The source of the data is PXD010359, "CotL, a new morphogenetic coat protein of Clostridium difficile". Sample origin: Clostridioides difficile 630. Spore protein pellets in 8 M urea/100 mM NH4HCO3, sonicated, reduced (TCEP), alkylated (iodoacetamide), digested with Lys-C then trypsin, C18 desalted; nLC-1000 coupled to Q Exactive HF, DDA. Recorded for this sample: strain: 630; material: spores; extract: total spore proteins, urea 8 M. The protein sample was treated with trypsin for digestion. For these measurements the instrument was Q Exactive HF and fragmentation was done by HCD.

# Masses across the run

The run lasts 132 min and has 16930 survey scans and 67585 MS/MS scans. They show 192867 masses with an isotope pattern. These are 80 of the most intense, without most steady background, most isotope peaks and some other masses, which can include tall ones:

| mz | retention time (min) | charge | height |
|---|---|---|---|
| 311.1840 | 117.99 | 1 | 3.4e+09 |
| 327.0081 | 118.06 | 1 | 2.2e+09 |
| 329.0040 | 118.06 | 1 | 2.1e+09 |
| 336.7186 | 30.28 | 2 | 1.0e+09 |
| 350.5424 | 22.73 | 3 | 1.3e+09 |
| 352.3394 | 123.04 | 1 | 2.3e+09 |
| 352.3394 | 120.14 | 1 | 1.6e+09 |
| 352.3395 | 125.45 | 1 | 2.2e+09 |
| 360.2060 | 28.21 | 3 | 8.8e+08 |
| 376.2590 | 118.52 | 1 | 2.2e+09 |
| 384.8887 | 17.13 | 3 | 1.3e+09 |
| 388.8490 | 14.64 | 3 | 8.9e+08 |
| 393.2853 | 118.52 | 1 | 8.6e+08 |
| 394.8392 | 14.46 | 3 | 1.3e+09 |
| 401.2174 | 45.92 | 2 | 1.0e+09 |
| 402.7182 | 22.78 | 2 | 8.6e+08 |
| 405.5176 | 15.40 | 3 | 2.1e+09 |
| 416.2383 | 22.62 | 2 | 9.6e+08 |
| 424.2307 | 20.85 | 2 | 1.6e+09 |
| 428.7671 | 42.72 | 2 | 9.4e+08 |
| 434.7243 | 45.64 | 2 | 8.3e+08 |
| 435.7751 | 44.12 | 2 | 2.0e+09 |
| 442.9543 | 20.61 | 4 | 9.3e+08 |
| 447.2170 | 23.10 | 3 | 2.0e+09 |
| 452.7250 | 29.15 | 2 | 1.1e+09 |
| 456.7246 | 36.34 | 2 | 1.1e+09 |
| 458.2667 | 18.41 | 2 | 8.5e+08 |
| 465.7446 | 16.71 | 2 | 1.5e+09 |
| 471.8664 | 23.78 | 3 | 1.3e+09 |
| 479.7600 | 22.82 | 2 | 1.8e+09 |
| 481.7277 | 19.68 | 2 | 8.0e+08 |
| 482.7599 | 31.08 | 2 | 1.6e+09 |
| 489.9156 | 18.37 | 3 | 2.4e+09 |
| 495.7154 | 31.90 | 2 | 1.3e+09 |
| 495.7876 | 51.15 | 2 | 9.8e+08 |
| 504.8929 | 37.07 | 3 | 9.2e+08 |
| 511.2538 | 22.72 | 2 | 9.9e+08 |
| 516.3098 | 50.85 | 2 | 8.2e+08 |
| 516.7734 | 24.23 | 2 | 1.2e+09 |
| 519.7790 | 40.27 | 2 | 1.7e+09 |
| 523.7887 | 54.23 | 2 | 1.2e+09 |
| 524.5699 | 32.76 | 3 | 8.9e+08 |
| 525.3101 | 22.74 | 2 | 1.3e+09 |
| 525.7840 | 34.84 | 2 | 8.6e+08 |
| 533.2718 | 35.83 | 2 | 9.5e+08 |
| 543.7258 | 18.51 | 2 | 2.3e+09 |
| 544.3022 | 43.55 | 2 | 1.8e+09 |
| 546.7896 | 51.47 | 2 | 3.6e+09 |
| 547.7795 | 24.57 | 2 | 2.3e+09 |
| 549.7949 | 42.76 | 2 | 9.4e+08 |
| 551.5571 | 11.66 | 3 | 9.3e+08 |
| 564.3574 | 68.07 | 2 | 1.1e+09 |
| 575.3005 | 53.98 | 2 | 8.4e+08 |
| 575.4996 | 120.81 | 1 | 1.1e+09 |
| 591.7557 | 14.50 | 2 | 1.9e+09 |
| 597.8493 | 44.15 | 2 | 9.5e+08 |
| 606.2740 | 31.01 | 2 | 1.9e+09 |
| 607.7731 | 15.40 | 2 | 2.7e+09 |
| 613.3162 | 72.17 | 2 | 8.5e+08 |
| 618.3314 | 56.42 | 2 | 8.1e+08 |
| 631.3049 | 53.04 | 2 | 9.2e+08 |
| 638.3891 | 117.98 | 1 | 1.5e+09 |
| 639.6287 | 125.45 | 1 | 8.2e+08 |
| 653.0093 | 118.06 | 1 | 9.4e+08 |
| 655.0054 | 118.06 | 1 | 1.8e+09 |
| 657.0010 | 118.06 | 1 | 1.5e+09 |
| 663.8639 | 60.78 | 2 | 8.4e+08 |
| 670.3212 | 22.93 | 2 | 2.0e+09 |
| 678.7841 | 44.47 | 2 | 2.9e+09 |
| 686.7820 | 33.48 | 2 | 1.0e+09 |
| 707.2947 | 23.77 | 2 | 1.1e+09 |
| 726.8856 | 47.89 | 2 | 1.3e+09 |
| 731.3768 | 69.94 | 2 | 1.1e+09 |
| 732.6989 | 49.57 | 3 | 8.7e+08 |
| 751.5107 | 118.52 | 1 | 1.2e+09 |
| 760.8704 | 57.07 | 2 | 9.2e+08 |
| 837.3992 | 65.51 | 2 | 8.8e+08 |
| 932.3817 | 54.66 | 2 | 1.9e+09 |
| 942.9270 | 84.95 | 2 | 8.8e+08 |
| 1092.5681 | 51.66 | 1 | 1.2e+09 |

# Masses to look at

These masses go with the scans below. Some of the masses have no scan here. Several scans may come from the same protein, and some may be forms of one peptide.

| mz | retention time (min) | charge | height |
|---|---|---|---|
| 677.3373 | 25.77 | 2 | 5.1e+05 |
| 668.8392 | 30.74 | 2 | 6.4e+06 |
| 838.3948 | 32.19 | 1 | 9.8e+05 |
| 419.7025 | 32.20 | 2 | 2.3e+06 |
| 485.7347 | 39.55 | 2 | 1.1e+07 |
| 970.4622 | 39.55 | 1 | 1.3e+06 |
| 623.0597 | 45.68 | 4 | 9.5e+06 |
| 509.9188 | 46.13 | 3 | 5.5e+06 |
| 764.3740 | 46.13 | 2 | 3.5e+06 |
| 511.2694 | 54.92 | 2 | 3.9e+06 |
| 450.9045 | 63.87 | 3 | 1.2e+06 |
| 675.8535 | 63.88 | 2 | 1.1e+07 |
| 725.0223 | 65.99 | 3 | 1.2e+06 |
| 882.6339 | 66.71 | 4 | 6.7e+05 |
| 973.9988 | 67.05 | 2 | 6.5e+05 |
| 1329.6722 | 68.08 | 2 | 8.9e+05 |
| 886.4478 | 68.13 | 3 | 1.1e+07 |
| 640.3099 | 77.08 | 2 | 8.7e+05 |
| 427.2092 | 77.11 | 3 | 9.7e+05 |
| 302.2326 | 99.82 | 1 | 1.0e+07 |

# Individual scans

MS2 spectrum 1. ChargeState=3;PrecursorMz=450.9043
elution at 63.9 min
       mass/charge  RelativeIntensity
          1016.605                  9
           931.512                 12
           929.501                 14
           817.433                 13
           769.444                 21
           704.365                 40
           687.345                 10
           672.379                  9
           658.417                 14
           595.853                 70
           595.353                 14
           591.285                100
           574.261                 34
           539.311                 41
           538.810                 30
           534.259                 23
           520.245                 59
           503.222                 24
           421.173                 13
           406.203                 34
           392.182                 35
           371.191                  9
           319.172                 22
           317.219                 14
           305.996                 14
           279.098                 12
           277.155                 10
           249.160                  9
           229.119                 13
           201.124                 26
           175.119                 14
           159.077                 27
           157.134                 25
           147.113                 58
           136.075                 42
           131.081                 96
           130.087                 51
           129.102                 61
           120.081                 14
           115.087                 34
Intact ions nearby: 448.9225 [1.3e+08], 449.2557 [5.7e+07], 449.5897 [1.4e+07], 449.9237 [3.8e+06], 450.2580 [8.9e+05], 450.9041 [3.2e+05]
What each peak is:
175.119: y1+ +R
319.172: y3+ +GS
406.203: y4+ +S
520.245: y5+ +N
591.285: y6+ +A
704.365: y7+ +I
371.191: b4+
534.259: b5+ +Y
503.222: y5-NH3+
574.261: y6-NH3+
687.345: y7-NH3+
115.087: a2+
392.182: IDY internal
136.075: imm Y
Top candidate: AAIDYLIANSGSR - very high, 99%

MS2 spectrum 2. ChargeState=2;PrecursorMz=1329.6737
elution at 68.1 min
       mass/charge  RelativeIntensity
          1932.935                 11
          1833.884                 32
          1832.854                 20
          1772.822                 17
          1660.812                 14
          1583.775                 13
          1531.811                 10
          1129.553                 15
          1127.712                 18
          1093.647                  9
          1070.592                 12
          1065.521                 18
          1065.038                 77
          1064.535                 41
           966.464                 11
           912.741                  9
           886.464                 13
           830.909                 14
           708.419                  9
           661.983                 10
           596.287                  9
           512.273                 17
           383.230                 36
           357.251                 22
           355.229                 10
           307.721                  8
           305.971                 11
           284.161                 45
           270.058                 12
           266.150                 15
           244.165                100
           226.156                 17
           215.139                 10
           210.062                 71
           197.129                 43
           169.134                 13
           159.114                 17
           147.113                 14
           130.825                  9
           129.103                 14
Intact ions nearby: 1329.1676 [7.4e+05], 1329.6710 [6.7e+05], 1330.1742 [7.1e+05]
What each peak is:
147.113: y1+ +K
244.165: y2+ +P
357.251: y3+ +L
886.464: y7+
1070.592: y9+ +AL
1660.812: y14+
830.909: y14++
1832.854: y16+ +GD
966.464: y17++ +V
1064.535: y19++ +PV
215.139: b2+ +LT
129.103: y1-H2O+
226.156: y2-H2O+
197.129: b2-H2O+
284.161: b3-H2O+
383.230: b4-H2O+
512.273: b5-H2O+
1065.038: y19++ 13C
Top candidate: LTSVEPVVGDESNPYALREEDLPK at M+1 - high, 90%

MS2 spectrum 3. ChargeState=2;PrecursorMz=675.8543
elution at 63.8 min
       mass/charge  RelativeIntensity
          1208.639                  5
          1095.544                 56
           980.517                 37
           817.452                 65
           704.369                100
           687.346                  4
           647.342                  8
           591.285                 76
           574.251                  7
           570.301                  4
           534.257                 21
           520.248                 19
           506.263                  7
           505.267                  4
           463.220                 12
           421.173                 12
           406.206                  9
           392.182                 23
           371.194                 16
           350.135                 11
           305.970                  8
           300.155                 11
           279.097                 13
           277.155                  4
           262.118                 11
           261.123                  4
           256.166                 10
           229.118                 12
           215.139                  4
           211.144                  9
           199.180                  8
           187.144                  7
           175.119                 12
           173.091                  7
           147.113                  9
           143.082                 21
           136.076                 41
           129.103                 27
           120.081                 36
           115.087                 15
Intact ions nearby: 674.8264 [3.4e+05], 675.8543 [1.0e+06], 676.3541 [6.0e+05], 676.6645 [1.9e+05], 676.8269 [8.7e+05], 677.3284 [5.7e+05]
Same neutral mass as scan 1, in a different charge state and at about the same time. Recurring here: scan 1's b4+, b5+, y1+, y4+, y5+, y6+ and y7+.
What each peak is:
175.119: y1+ +R
406.206: y4+ +SGS
520.248: y5+ +N
591.285: y6+ +A
704.369: y7+ +I
817.452: y8+ +L
980.517: y9+ +Y
1095.544: y10+ +D
1208.639: y11+ +I
143.082: b2+ +AA
256.166: b3+ +I
371.194: b4+ +D
534.257: b5+ +Y
647.342: b6+ +L
687.346: y7-NH3+
115.087: a2+
506.263: a5+
229.118: ID internal
277.155: YL internal
279.097: DY internal
300.155: AID internal
392.182: IDY internal
463.220: AIDY internal
505.267: IDYL internal
136.076: imm Y
Top candidate: AAIDYLIANSGSR - very high, 99%

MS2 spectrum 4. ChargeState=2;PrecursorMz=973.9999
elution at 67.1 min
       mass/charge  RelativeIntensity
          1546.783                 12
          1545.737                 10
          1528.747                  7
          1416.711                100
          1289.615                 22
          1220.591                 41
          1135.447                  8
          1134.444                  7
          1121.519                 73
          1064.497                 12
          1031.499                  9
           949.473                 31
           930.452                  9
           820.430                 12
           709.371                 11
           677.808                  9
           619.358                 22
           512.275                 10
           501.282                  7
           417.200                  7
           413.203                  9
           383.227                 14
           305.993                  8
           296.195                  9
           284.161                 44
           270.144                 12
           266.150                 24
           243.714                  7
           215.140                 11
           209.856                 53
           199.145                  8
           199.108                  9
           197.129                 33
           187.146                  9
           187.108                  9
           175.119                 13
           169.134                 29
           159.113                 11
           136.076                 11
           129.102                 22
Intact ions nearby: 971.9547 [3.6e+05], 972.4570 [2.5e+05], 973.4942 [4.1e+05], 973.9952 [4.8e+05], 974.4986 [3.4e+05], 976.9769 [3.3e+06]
What each peak is:
175.119: y1+ +R
619.358: y5+
820.430: y7+ +SN
949.473: y8+ +E
1064.497: y9+ +D
1121.519: y10+ +G
1220.591: y11+ +V
1416.711: y13+ +PV
1545.737: y14+ +E
215.140: b2+ +LT
1528.747: y14-NH3+
197.129: b2-H2O+
284.161: b3-H2O+
383.227: b4-H2O+
512.275: b5-H2O+
187.146: a2+
159.113: SV-CO internal
187.108: SV internal
199.145: VV internal
296.195: PVV internal
413.203: SVEP internal
417.200: TSVE internal
136.076: imm Y
Top candidate: LTSVEPVVGDESNPYALR at M+1 - very high, 99%

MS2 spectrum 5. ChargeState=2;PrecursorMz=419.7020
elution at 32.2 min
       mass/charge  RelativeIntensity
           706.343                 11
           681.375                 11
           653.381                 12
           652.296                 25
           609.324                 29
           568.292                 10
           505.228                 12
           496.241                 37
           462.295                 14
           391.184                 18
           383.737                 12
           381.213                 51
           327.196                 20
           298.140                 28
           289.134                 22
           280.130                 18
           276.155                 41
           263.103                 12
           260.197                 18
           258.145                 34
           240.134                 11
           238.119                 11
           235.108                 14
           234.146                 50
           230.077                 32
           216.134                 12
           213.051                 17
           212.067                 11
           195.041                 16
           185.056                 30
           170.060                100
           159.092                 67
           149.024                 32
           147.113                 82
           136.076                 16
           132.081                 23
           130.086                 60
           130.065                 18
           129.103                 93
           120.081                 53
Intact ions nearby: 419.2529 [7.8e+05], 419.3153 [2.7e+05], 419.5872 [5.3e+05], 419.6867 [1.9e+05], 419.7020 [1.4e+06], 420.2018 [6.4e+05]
What each peak is:
147.113: y1+ +K
234.146: y2+ +S
381.213: y3+ +F
496.241: y4+ +D
609.324: y5+ +L
230.077: b2+ +DN
129.103: y1-H2O+
130.086: y1-NH3+
216.134: y2-H2O+
706.343: y6-NH3+
212.067: b2-H2O+
213.051: b2-NH3+
120.081: imm F
Top candidate: DNLDFSK - high, 95%

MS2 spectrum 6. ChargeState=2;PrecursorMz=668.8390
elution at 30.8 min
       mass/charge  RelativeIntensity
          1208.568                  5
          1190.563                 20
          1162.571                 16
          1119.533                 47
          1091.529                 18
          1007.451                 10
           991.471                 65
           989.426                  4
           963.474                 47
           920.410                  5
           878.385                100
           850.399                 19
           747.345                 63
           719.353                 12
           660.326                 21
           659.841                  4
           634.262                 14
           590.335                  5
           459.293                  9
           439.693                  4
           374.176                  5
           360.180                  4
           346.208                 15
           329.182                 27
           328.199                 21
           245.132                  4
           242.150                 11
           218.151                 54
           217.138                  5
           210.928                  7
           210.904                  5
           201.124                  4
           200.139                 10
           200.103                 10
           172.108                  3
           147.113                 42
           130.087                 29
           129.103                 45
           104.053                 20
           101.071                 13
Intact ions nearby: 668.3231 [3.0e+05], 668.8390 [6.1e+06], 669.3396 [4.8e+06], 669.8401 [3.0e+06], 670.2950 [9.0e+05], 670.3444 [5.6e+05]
What each peak is:
147.113: y1+ +K
218.151: y2+ +A
346.208: y3+ +Q
459.293: y4+ +I
590.335: y5+ +M
634.262: b5+
747.345: b6+ +I
374.176: b6++
878.385: b7+ +M
439.693: b7++
991.471: b8+ +I
1119.533: b9+ +Q
1190.563: b10+ +A
129.103: y1-H2O+
130.087: y1-NH3+
200.139: y2-H2O+
201.124: y2-NH3+
328.199: y3-H2O+
329.182: y3-NH3+
719.353: a6+
963.474: a8+
1091.529: a9+
1162.571: a10+
659.841: p-H2O++
660.326: p-NH3++
172.108: QA-CO internal
200.103: QA internal
217.138: IM-CO internal
242.150: IQ internal
245.132: IM internal
101.071: imm Q
104.053: imm M
Top candidate: RTEC[Carbamidomethyl]SIMIQAK - very high, 99%

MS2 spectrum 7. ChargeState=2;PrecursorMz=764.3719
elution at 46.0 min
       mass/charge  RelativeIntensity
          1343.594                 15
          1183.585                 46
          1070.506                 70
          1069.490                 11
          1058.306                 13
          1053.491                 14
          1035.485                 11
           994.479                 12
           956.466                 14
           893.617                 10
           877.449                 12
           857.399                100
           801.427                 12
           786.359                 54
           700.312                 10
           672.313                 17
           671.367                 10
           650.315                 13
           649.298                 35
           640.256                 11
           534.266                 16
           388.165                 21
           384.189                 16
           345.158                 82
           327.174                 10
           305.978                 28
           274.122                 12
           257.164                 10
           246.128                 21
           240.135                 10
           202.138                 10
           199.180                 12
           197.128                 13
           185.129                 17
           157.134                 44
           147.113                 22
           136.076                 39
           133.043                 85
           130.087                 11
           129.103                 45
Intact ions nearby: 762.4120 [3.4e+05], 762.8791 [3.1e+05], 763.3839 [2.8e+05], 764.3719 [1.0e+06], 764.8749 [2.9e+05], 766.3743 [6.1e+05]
What each peak is:
147.113: y1+ +K
534.266: y4+ +C[Carbamidomethyl]NL
649.298: y5+ +D
786.359: y6+ +H
857.399: y7+ +A
956.466: y8+ +V
1070.506: y9+ +N
1183.585: y10+ +L
672.313: y11++ +C[Carbamidomethyl]
185.129: b2+ +AL
345.158: b3+ +C[Carbamidomethyl]
671.367: b6+ +LNV
994.479: b9+ +AHD
129.103: y1-H2O+
130.087: y1-NH3+
1053.491: y9-NH3+
157.134: a2+
246.128: LC[Carbamidomethyl]-CO internal
274.122: LC[Carbamidomethyl] internal
388.165: C[Carbamidomethyl]LN internal
133.043: imm C(cam)
Top candidate: ALC[Carbamidomethyl]LNVAHDC[Carbamidomethyl]NLK - very high, 99%

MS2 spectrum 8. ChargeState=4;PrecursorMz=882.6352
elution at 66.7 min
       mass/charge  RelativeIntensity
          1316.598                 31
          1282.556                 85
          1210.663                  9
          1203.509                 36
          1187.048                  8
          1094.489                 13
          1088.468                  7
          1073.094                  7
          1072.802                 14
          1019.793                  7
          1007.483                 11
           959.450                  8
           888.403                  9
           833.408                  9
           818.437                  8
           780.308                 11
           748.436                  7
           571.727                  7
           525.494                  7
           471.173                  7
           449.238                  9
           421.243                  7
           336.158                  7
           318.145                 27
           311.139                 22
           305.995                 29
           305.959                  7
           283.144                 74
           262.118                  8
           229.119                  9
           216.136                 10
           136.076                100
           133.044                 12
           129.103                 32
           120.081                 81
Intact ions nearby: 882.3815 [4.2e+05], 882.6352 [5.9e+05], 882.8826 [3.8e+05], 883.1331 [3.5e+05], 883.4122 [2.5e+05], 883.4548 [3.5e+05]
What each peak is:
780.308: y6+
1282.556: y10+
1094.489: y18++
311.139: b2+ +FY
471.173: b3+ +C[Carbamidomethyl]
283.144: a2+
216.136: SK internal
229.119: DI internal
262.118: NF internal
120.081: imm F
133.044: imm C(cam)
136.076: imm Y
Top candidate: FYC[Carbamidomethyl]SGGC[Carbamidomethyl]HANAINFNSDISKPYELGC[Carbamidomethyl]EMQR at M+2 - low, 55%; else other - low, 45%

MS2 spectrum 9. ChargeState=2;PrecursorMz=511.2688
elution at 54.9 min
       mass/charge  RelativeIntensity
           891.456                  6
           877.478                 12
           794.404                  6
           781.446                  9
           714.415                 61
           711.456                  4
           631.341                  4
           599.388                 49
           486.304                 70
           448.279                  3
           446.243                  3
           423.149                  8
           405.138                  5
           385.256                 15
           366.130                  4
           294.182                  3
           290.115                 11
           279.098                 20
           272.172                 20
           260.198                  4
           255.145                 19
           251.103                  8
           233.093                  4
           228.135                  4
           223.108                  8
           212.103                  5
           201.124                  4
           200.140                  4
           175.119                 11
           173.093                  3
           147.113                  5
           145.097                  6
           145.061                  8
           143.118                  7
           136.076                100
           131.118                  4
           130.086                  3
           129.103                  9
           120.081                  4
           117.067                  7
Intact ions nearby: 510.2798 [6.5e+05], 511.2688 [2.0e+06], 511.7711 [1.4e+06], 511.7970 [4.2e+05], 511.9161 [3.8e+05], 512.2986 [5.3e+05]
What each peak is:
175.119: y1+ +R
272.172: y2+ +P
385.256: y3+ +L
486.304: y4+ +T
599.388: y5+ +I
714.415: y6+ +D
877.478: y7+ +Y
145.061: b2+ +GS
423.149: b4+ +YD
255.145: y2-NH3+
290.115: b3-H2O+
405.138: b4-H2O+
117.067: a2+
223.108: SY-CO internal
233.093: SY-H2O internal
251.103: SY internal
279.098: YD internal
366.130: SYD internal
136.076: imm Y
Top candidate: GSYDITLPR - very high, 99%

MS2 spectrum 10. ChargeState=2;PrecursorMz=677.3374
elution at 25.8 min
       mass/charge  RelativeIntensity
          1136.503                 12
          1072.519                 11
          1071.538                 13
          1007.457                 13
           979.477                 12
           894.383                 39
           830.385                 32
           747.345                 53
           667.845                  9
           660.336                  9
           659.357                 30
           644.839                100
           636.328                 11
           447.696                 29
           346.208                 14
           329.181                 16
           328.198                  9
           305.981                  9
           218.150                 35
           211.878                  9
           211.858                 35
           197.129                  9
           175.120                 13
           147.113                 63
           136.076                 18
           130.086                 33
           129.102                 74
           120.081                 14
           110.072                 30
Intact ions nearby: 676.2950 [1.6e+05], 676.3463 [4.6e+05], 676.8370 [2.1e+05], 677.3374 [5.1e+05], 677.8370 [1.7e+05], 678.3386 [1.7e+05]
What each peak is:
147.113: y1+ +K
218.150: y2+ +A
346.208: y3+ +Q
747.345: b6+
894.383: b7+ +M[Oxidation]
447.696: b7++
1007.457: b8+ +I
129.102: y1-H2O+
130.086: y1-NH3+
328.198: y3-H2O+
329.181: y3-NH3+
830.385: b7-CH4SO+
979.477: a8+
644.839: p-CH4SO++
Top candidate: RTEC[Carbamidomethyl]SIM[Oxidation]IQAK at M+1 - very high, 99%

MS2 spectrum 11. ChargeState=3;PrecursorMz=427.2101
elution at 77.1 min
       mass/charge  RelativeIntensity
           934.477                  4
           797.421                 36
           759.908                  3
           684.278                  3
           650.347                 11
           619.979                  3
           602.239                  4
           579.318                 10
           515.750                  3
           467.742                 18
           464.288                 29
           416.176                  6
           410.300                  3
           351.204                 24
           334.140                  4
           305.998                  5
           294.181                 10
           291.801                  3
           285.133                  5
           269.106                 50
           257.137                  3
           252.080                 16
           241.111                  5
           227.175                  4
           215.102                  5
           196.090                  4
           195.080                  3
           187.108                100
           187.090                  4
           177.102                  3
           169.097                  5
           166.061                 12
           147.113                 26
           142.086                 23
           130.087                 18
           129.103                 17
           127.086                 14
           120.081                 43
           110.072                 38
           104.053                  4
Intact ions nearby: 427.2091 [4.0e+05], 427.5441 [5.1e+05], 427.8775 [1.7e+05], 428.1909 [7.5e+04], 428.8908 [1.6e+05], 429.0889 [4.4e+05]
What each peak is:
147.113: y1+ +K
294.181: y2+ +F
351.204: y3+ +G
464.288: y4+ +L
579.318: y5+ +D
650.347: y6+ +A
797.421: y7+ +F
934.477: y8+ +H
467.742: y8++
215.102: b2+ +DV
129.103: y1-H2O+
130.087: y1-NH3+
187.108: a2+
241.111: MH-CO internal
257.137: HF-CO internal
269.106: MH internal
285.133: HF internal
334.140: FAD internal
416.176: MHF internal
104.053: imm M
110.072: imm H
120.081: imm F
Top candidate: DVMHFADLGFK - very high, 99%

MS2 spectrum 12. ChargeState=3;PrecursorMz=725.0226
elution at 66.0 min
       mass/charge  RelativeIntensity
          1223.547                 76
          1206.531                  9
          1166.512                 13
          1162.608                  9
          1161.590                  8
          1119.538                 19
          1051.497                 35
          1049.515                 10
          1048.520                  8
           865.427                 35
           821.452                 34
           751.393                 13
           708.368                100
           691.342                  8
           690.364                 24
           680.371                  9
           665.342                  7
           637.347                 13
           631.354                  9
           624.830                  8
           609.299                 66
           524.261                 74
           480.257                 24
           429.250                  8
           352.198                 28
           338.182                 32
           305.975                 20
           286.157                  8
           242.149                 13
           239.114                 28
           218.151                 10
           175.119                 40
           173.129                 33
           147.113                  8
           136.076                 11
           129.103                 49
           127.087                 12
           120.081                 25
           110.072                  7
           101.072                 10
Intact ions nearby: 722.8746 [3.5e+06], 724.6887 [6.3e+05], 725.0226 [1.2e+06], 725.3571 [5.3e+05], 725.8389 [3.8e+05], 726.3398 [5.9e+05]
What each peak is:
175.119: y1+ +R
338.182: y2+ +Y
524.261: y3+ +W
637.347: y4+ +I
751.393: y5+ +N
865.427: y6+ +N
1051.497: y8+ +GE
1166.512: y9+ +N[Deamidated]
1223.547: y10+ +G
239.114: b2+ +TH
352.198: b3+ +L
480.257: b4+ +Q
609.299: b5+ +E
708.368: b6+ +V
821.452: b7+ +L
690.364: b6-H2O+
691.342: b6-NH3+
680.371: a6+
242.149: LQ internal
101.072: imm Q
110.072: imm H
136.076: imm Y
Top candidate: THLQEVLQGN[Deamidated]GENNIWYR at M+1 - high, 90%

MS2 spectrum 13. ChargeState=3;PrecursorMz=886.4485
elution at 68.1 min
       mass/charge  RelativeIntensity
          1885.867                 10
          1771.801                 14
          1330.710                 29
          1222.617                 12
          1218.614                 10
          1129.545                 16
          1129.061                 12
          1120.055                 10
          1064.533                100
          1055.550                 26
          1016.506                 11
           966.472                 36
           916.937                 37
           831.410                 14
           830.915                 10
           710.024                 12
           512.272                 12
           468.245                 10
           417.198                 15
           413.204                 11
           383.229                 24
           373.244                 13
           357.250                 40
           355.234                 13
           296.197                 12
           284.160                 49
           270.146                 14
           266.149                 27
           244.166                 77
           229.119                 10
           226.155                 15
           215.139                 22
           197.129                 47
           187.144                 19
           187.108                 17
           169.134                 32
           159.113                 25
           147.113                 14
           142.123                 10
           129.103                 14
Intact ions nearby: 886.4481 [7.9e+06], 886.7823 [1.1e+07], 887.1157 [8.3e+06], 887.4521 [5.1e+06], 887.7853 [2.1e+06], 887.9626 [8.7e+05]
What each peak is:
147.113: y1+ +K
244.166: y2+ +P
357.250: y3+ +L
1330.710: y11+
830.915: y14++ +ESN
916.937: y16++ +GD
966.472: y17++ +V
1064.533: y19++ +PV
1129.061: y20++ +E
215.139: b2+ +LT
129.103: y1-H2O+
226.155: y2-H2O+
1120.055: y20-H2O++
197.129: b2-H2O+
284.160: b3-H2O+
383.229: b4-H2O+
512.272: b5-H2O+
187.144: a2+
159.113: SV-CO internal
187.108: SV internal
229.119: VE internal
296.197: PVV internal
413.204: SVEP internal
417.198: TSVE internal
468.245: PVVGD internal
831.410: y14++ 13C
Top candidate: LTSVEPVVGDESNPYALREEDLPK - high, 90%

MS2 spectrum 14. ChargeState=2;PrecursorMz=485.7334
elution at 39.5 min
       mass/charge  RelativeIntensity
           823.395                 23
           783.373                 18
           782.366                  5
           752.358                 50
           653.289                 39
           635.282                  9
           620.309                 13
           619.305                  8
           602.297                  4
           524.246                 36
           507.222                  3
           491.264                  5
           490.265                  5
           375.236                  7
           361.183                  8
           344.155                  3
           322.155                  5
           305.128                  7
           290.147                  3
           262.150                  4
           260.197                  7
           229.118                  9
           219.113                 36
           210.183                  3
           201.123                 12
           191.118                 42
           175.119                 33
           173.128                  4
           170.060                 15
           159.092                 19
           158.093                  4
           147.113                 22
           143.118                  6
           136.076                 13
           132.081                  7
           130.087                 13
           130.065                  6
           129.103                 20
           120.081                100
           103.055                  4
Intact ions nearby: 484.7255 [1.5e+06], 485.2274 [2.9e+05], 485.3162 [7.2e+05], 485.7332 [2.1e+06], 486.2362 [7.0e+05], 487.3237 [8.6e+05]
What each peak is:
175.119: y1+ +R
290.147: y2+ +D
361.183: y3+ +A
524.246: y4+ +Y
653.289: y5+ +E
752.358: y6+ +V
823.395: y7+ +A
219.113: b2+ +FA
158.093: y1-NH3+
344.155: y3-NH3+
507.222: y4-NH3+
635.282: y5-H2O+
191.118: a2+
201.123: VE-CO internal
229.118: VE internal
120.081: imm F
136.076: imm Y
Top candidate: FAVEYADR - very high, 99%

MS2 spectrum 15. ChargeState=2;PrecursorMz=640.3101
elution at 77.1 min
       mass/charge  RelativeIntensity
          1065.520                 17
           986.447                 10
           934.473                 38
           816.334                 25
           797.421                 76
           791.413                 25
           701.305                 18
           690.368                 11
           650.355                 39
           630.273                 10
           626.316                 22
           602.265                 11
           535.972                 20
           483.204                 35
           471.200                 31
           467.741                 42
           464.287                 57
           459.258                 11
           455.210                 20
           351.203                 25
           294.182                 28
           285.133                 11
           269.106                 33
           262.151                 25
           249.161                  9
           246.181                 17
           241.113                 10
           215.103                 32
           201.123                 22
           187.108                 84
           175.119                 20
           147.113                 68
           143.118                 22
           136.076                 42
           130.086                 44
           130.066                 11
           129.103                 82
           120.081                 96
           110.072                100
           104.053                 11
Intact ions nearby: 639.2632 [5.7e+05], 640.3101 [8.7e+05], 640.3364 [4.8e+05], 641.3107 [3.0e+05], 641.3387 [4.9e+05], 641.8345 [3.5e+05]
Same neutral mass as scan 11, at another charge and at about the same time. Recurring here: scan 11's y1+, y2+, y3+, y4+, y6+, y7+, y8+ and y8++.
What each peak is:
147.113: y1+ +K
294.182: y2+ +F
351.203: y3+ +G
464.287: y4+ +L
650.355: y6+ +AD
797.421: y7+ +F
934.473: y8+ +H
467.741: y8++
1065.520: y9+ +M
215.103: b2+ +DV
483.204: b4+ +MH
630.273: b5+ +F
701.305: b6+ +A
816.334: b7+ +D
986.447: b9+ +LG
129.103: y1-H2O+
130.086: y1-NH3+
187.108: a2+
455.210: a4+
241.113: MH-CO internal
269.106: MH internal
285.133: HF internal
471.200: HFAD internal
104.053: imm M
110.072: imm H
120.081: imm F
Top candidate: DVMHFADLGFK - very high, 99%

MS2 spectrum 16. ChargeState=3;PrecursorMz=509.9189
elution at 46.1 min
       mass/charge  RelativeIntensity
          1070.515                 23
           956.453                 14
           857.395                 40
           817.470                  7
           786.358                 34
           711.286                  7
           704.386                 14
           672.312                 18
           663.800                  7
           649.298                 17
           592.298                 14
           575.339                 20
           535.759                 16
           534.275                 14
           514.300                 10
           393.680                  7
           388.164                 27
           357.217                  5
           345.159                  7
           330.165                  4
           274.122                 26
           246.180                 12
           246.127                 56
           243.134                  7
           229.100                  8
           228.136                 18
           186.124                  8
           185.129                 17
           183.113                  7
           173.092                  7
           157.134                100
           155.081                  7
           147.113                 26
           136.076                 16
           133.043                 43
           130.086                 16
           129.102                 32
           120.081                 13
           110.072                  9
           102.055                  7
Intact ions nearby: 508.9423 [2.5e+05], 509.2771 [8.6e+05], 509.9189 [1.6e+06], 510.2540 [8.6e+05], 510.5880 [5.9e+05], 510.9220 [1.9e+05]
The same neutral mass as scan 7, in a different charge state and at about the same time. Shared peaks include that scan's y1+, y4+, y5+, y6+, y7+, y8+, y9+ and y11++.
What each peak is:
147.113: y1+ +K
534.275: y4+ +C[Carbamidomethyl]NL
649.298: y5+ +D
786.358: y6+ +H
393.680: y6++
857.395: y7+ +A
956.453: y8+ +V
1070.515: y9+ +N
535.759: y9++
592.298: y10++ +L
672.312: y11++ +C[Carbamidomethyl]
185.129: b2+ +AL
345.159: b3+ +C[Carbamidomethyl]
129.102: y1-H2O+
130.086: y1-NH3+
357.217: y3-NH3+
663.800: y11-NH3++
157.134: a2+
228.136: LN internal
246.127: LC[Carbamidomethyl]-CO internal
274.122: LC[Carbamidomethyl] internal
388.164: C[Carbamidomethyl]LN internal
110.072: imm H
133.043: imm C(cam)
Top candidate: ALC[Carbamidomethyl]LNVAHDC[Carbamidomethyl]NLK - very high, 99%

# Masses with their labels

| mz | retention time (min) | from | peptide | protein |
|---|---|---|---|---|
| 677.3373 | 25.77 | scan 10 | RTEC[Carbamidomethyl]SIM[Oxidation]IQAK at M+1 | Radical SAM-family protein (Q183I6) |
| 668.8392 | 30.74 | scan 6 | RTEC[Carbamidomethyl]SIMIQAK | Radical SAM-family protein (Q183I6) |
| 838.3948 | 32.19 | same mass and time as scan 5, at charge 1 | DNLDFSK | Radical SAM-family protein (Q183I6) |
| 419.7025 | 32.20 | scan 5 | DNLDFSK | Radical SAM-family protein (Q183I6) |
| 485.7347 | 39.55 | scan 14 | FAVEYADR | Radical SAM-family protein (Q183I6) |
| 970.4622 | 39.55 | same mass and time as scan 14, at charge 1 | FAVEYADR | Radical SAM-family protein (Q183I6) |
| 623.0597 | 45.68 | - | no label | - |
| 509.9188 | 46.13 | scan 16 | ALC[Carbamidomethyl]LNVAHDC[Carbamidomethyl]NLK | Radical SAM-family protein (Q183I6) |
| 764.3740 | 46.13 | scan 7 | ALC[Carbamidomethyl]LNVAHDC[Carbamidomethyl]NLK | Radical SAM-family protein (Q183I6) |
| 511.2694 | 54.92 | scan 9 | GSYDITLPR | Radical SAM-family protein (Q183I6) |
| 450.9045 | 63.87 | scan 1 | AAIDYLIANSGSR | Radical SAM-family protein (Q183I6) |
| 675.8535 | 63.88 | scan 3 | AAIDYLIANSGSR | Radical SAM-family protein (Q183I6) |
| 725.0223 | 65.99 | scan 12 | THLQEVLQGN[Deamidated]GENNIWYR at M+1 | rnc |
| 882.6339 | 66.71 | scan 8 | FYC[Carbamidomethyl]SGGC[Carbamidomethyl]HANAINFNSDISKPYELGC[Carbamidomethyl]EMQR at M+2 (uncertain) | Radical SAM-family protein (Q183I6), if the peptide is right |
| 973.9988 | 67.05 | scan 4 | LTSVEPVVGDESNPYALR at M+1 | Radical SAM-family protein (Q183I6) |
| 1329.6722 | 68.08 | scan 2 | LTSVEPVVGDESNPYALREEDLPK at M+1 | Radical SAM-family protein (Q183I6) |
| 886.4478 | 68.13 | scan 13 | LTSVEPVVGDESNPYALREEDLPK | Radical SAM-family protein (Q183I6) |
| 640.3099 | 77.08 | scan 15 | DVMHFADLGFK | Radical SAM-family protein (Q183I6) |
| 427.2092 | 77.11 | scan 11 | DVMHFADLGFK | Radical SAM-family protein (Q183I6) |
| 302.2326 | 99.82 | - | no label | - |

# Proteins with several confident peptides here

- Scans 1, 2, 3, 4, 5, 6, 7, 9, 10, 11, 13, 14, 15 and 16: 9 peptides of Radical SAM-family protein (CD630_27490, Q183I6). These scans cover residues 95-107, 132-144, 229-237, 260-301, 309-316 and 441-451 of its 459 residues. Scan 8 may belong here too.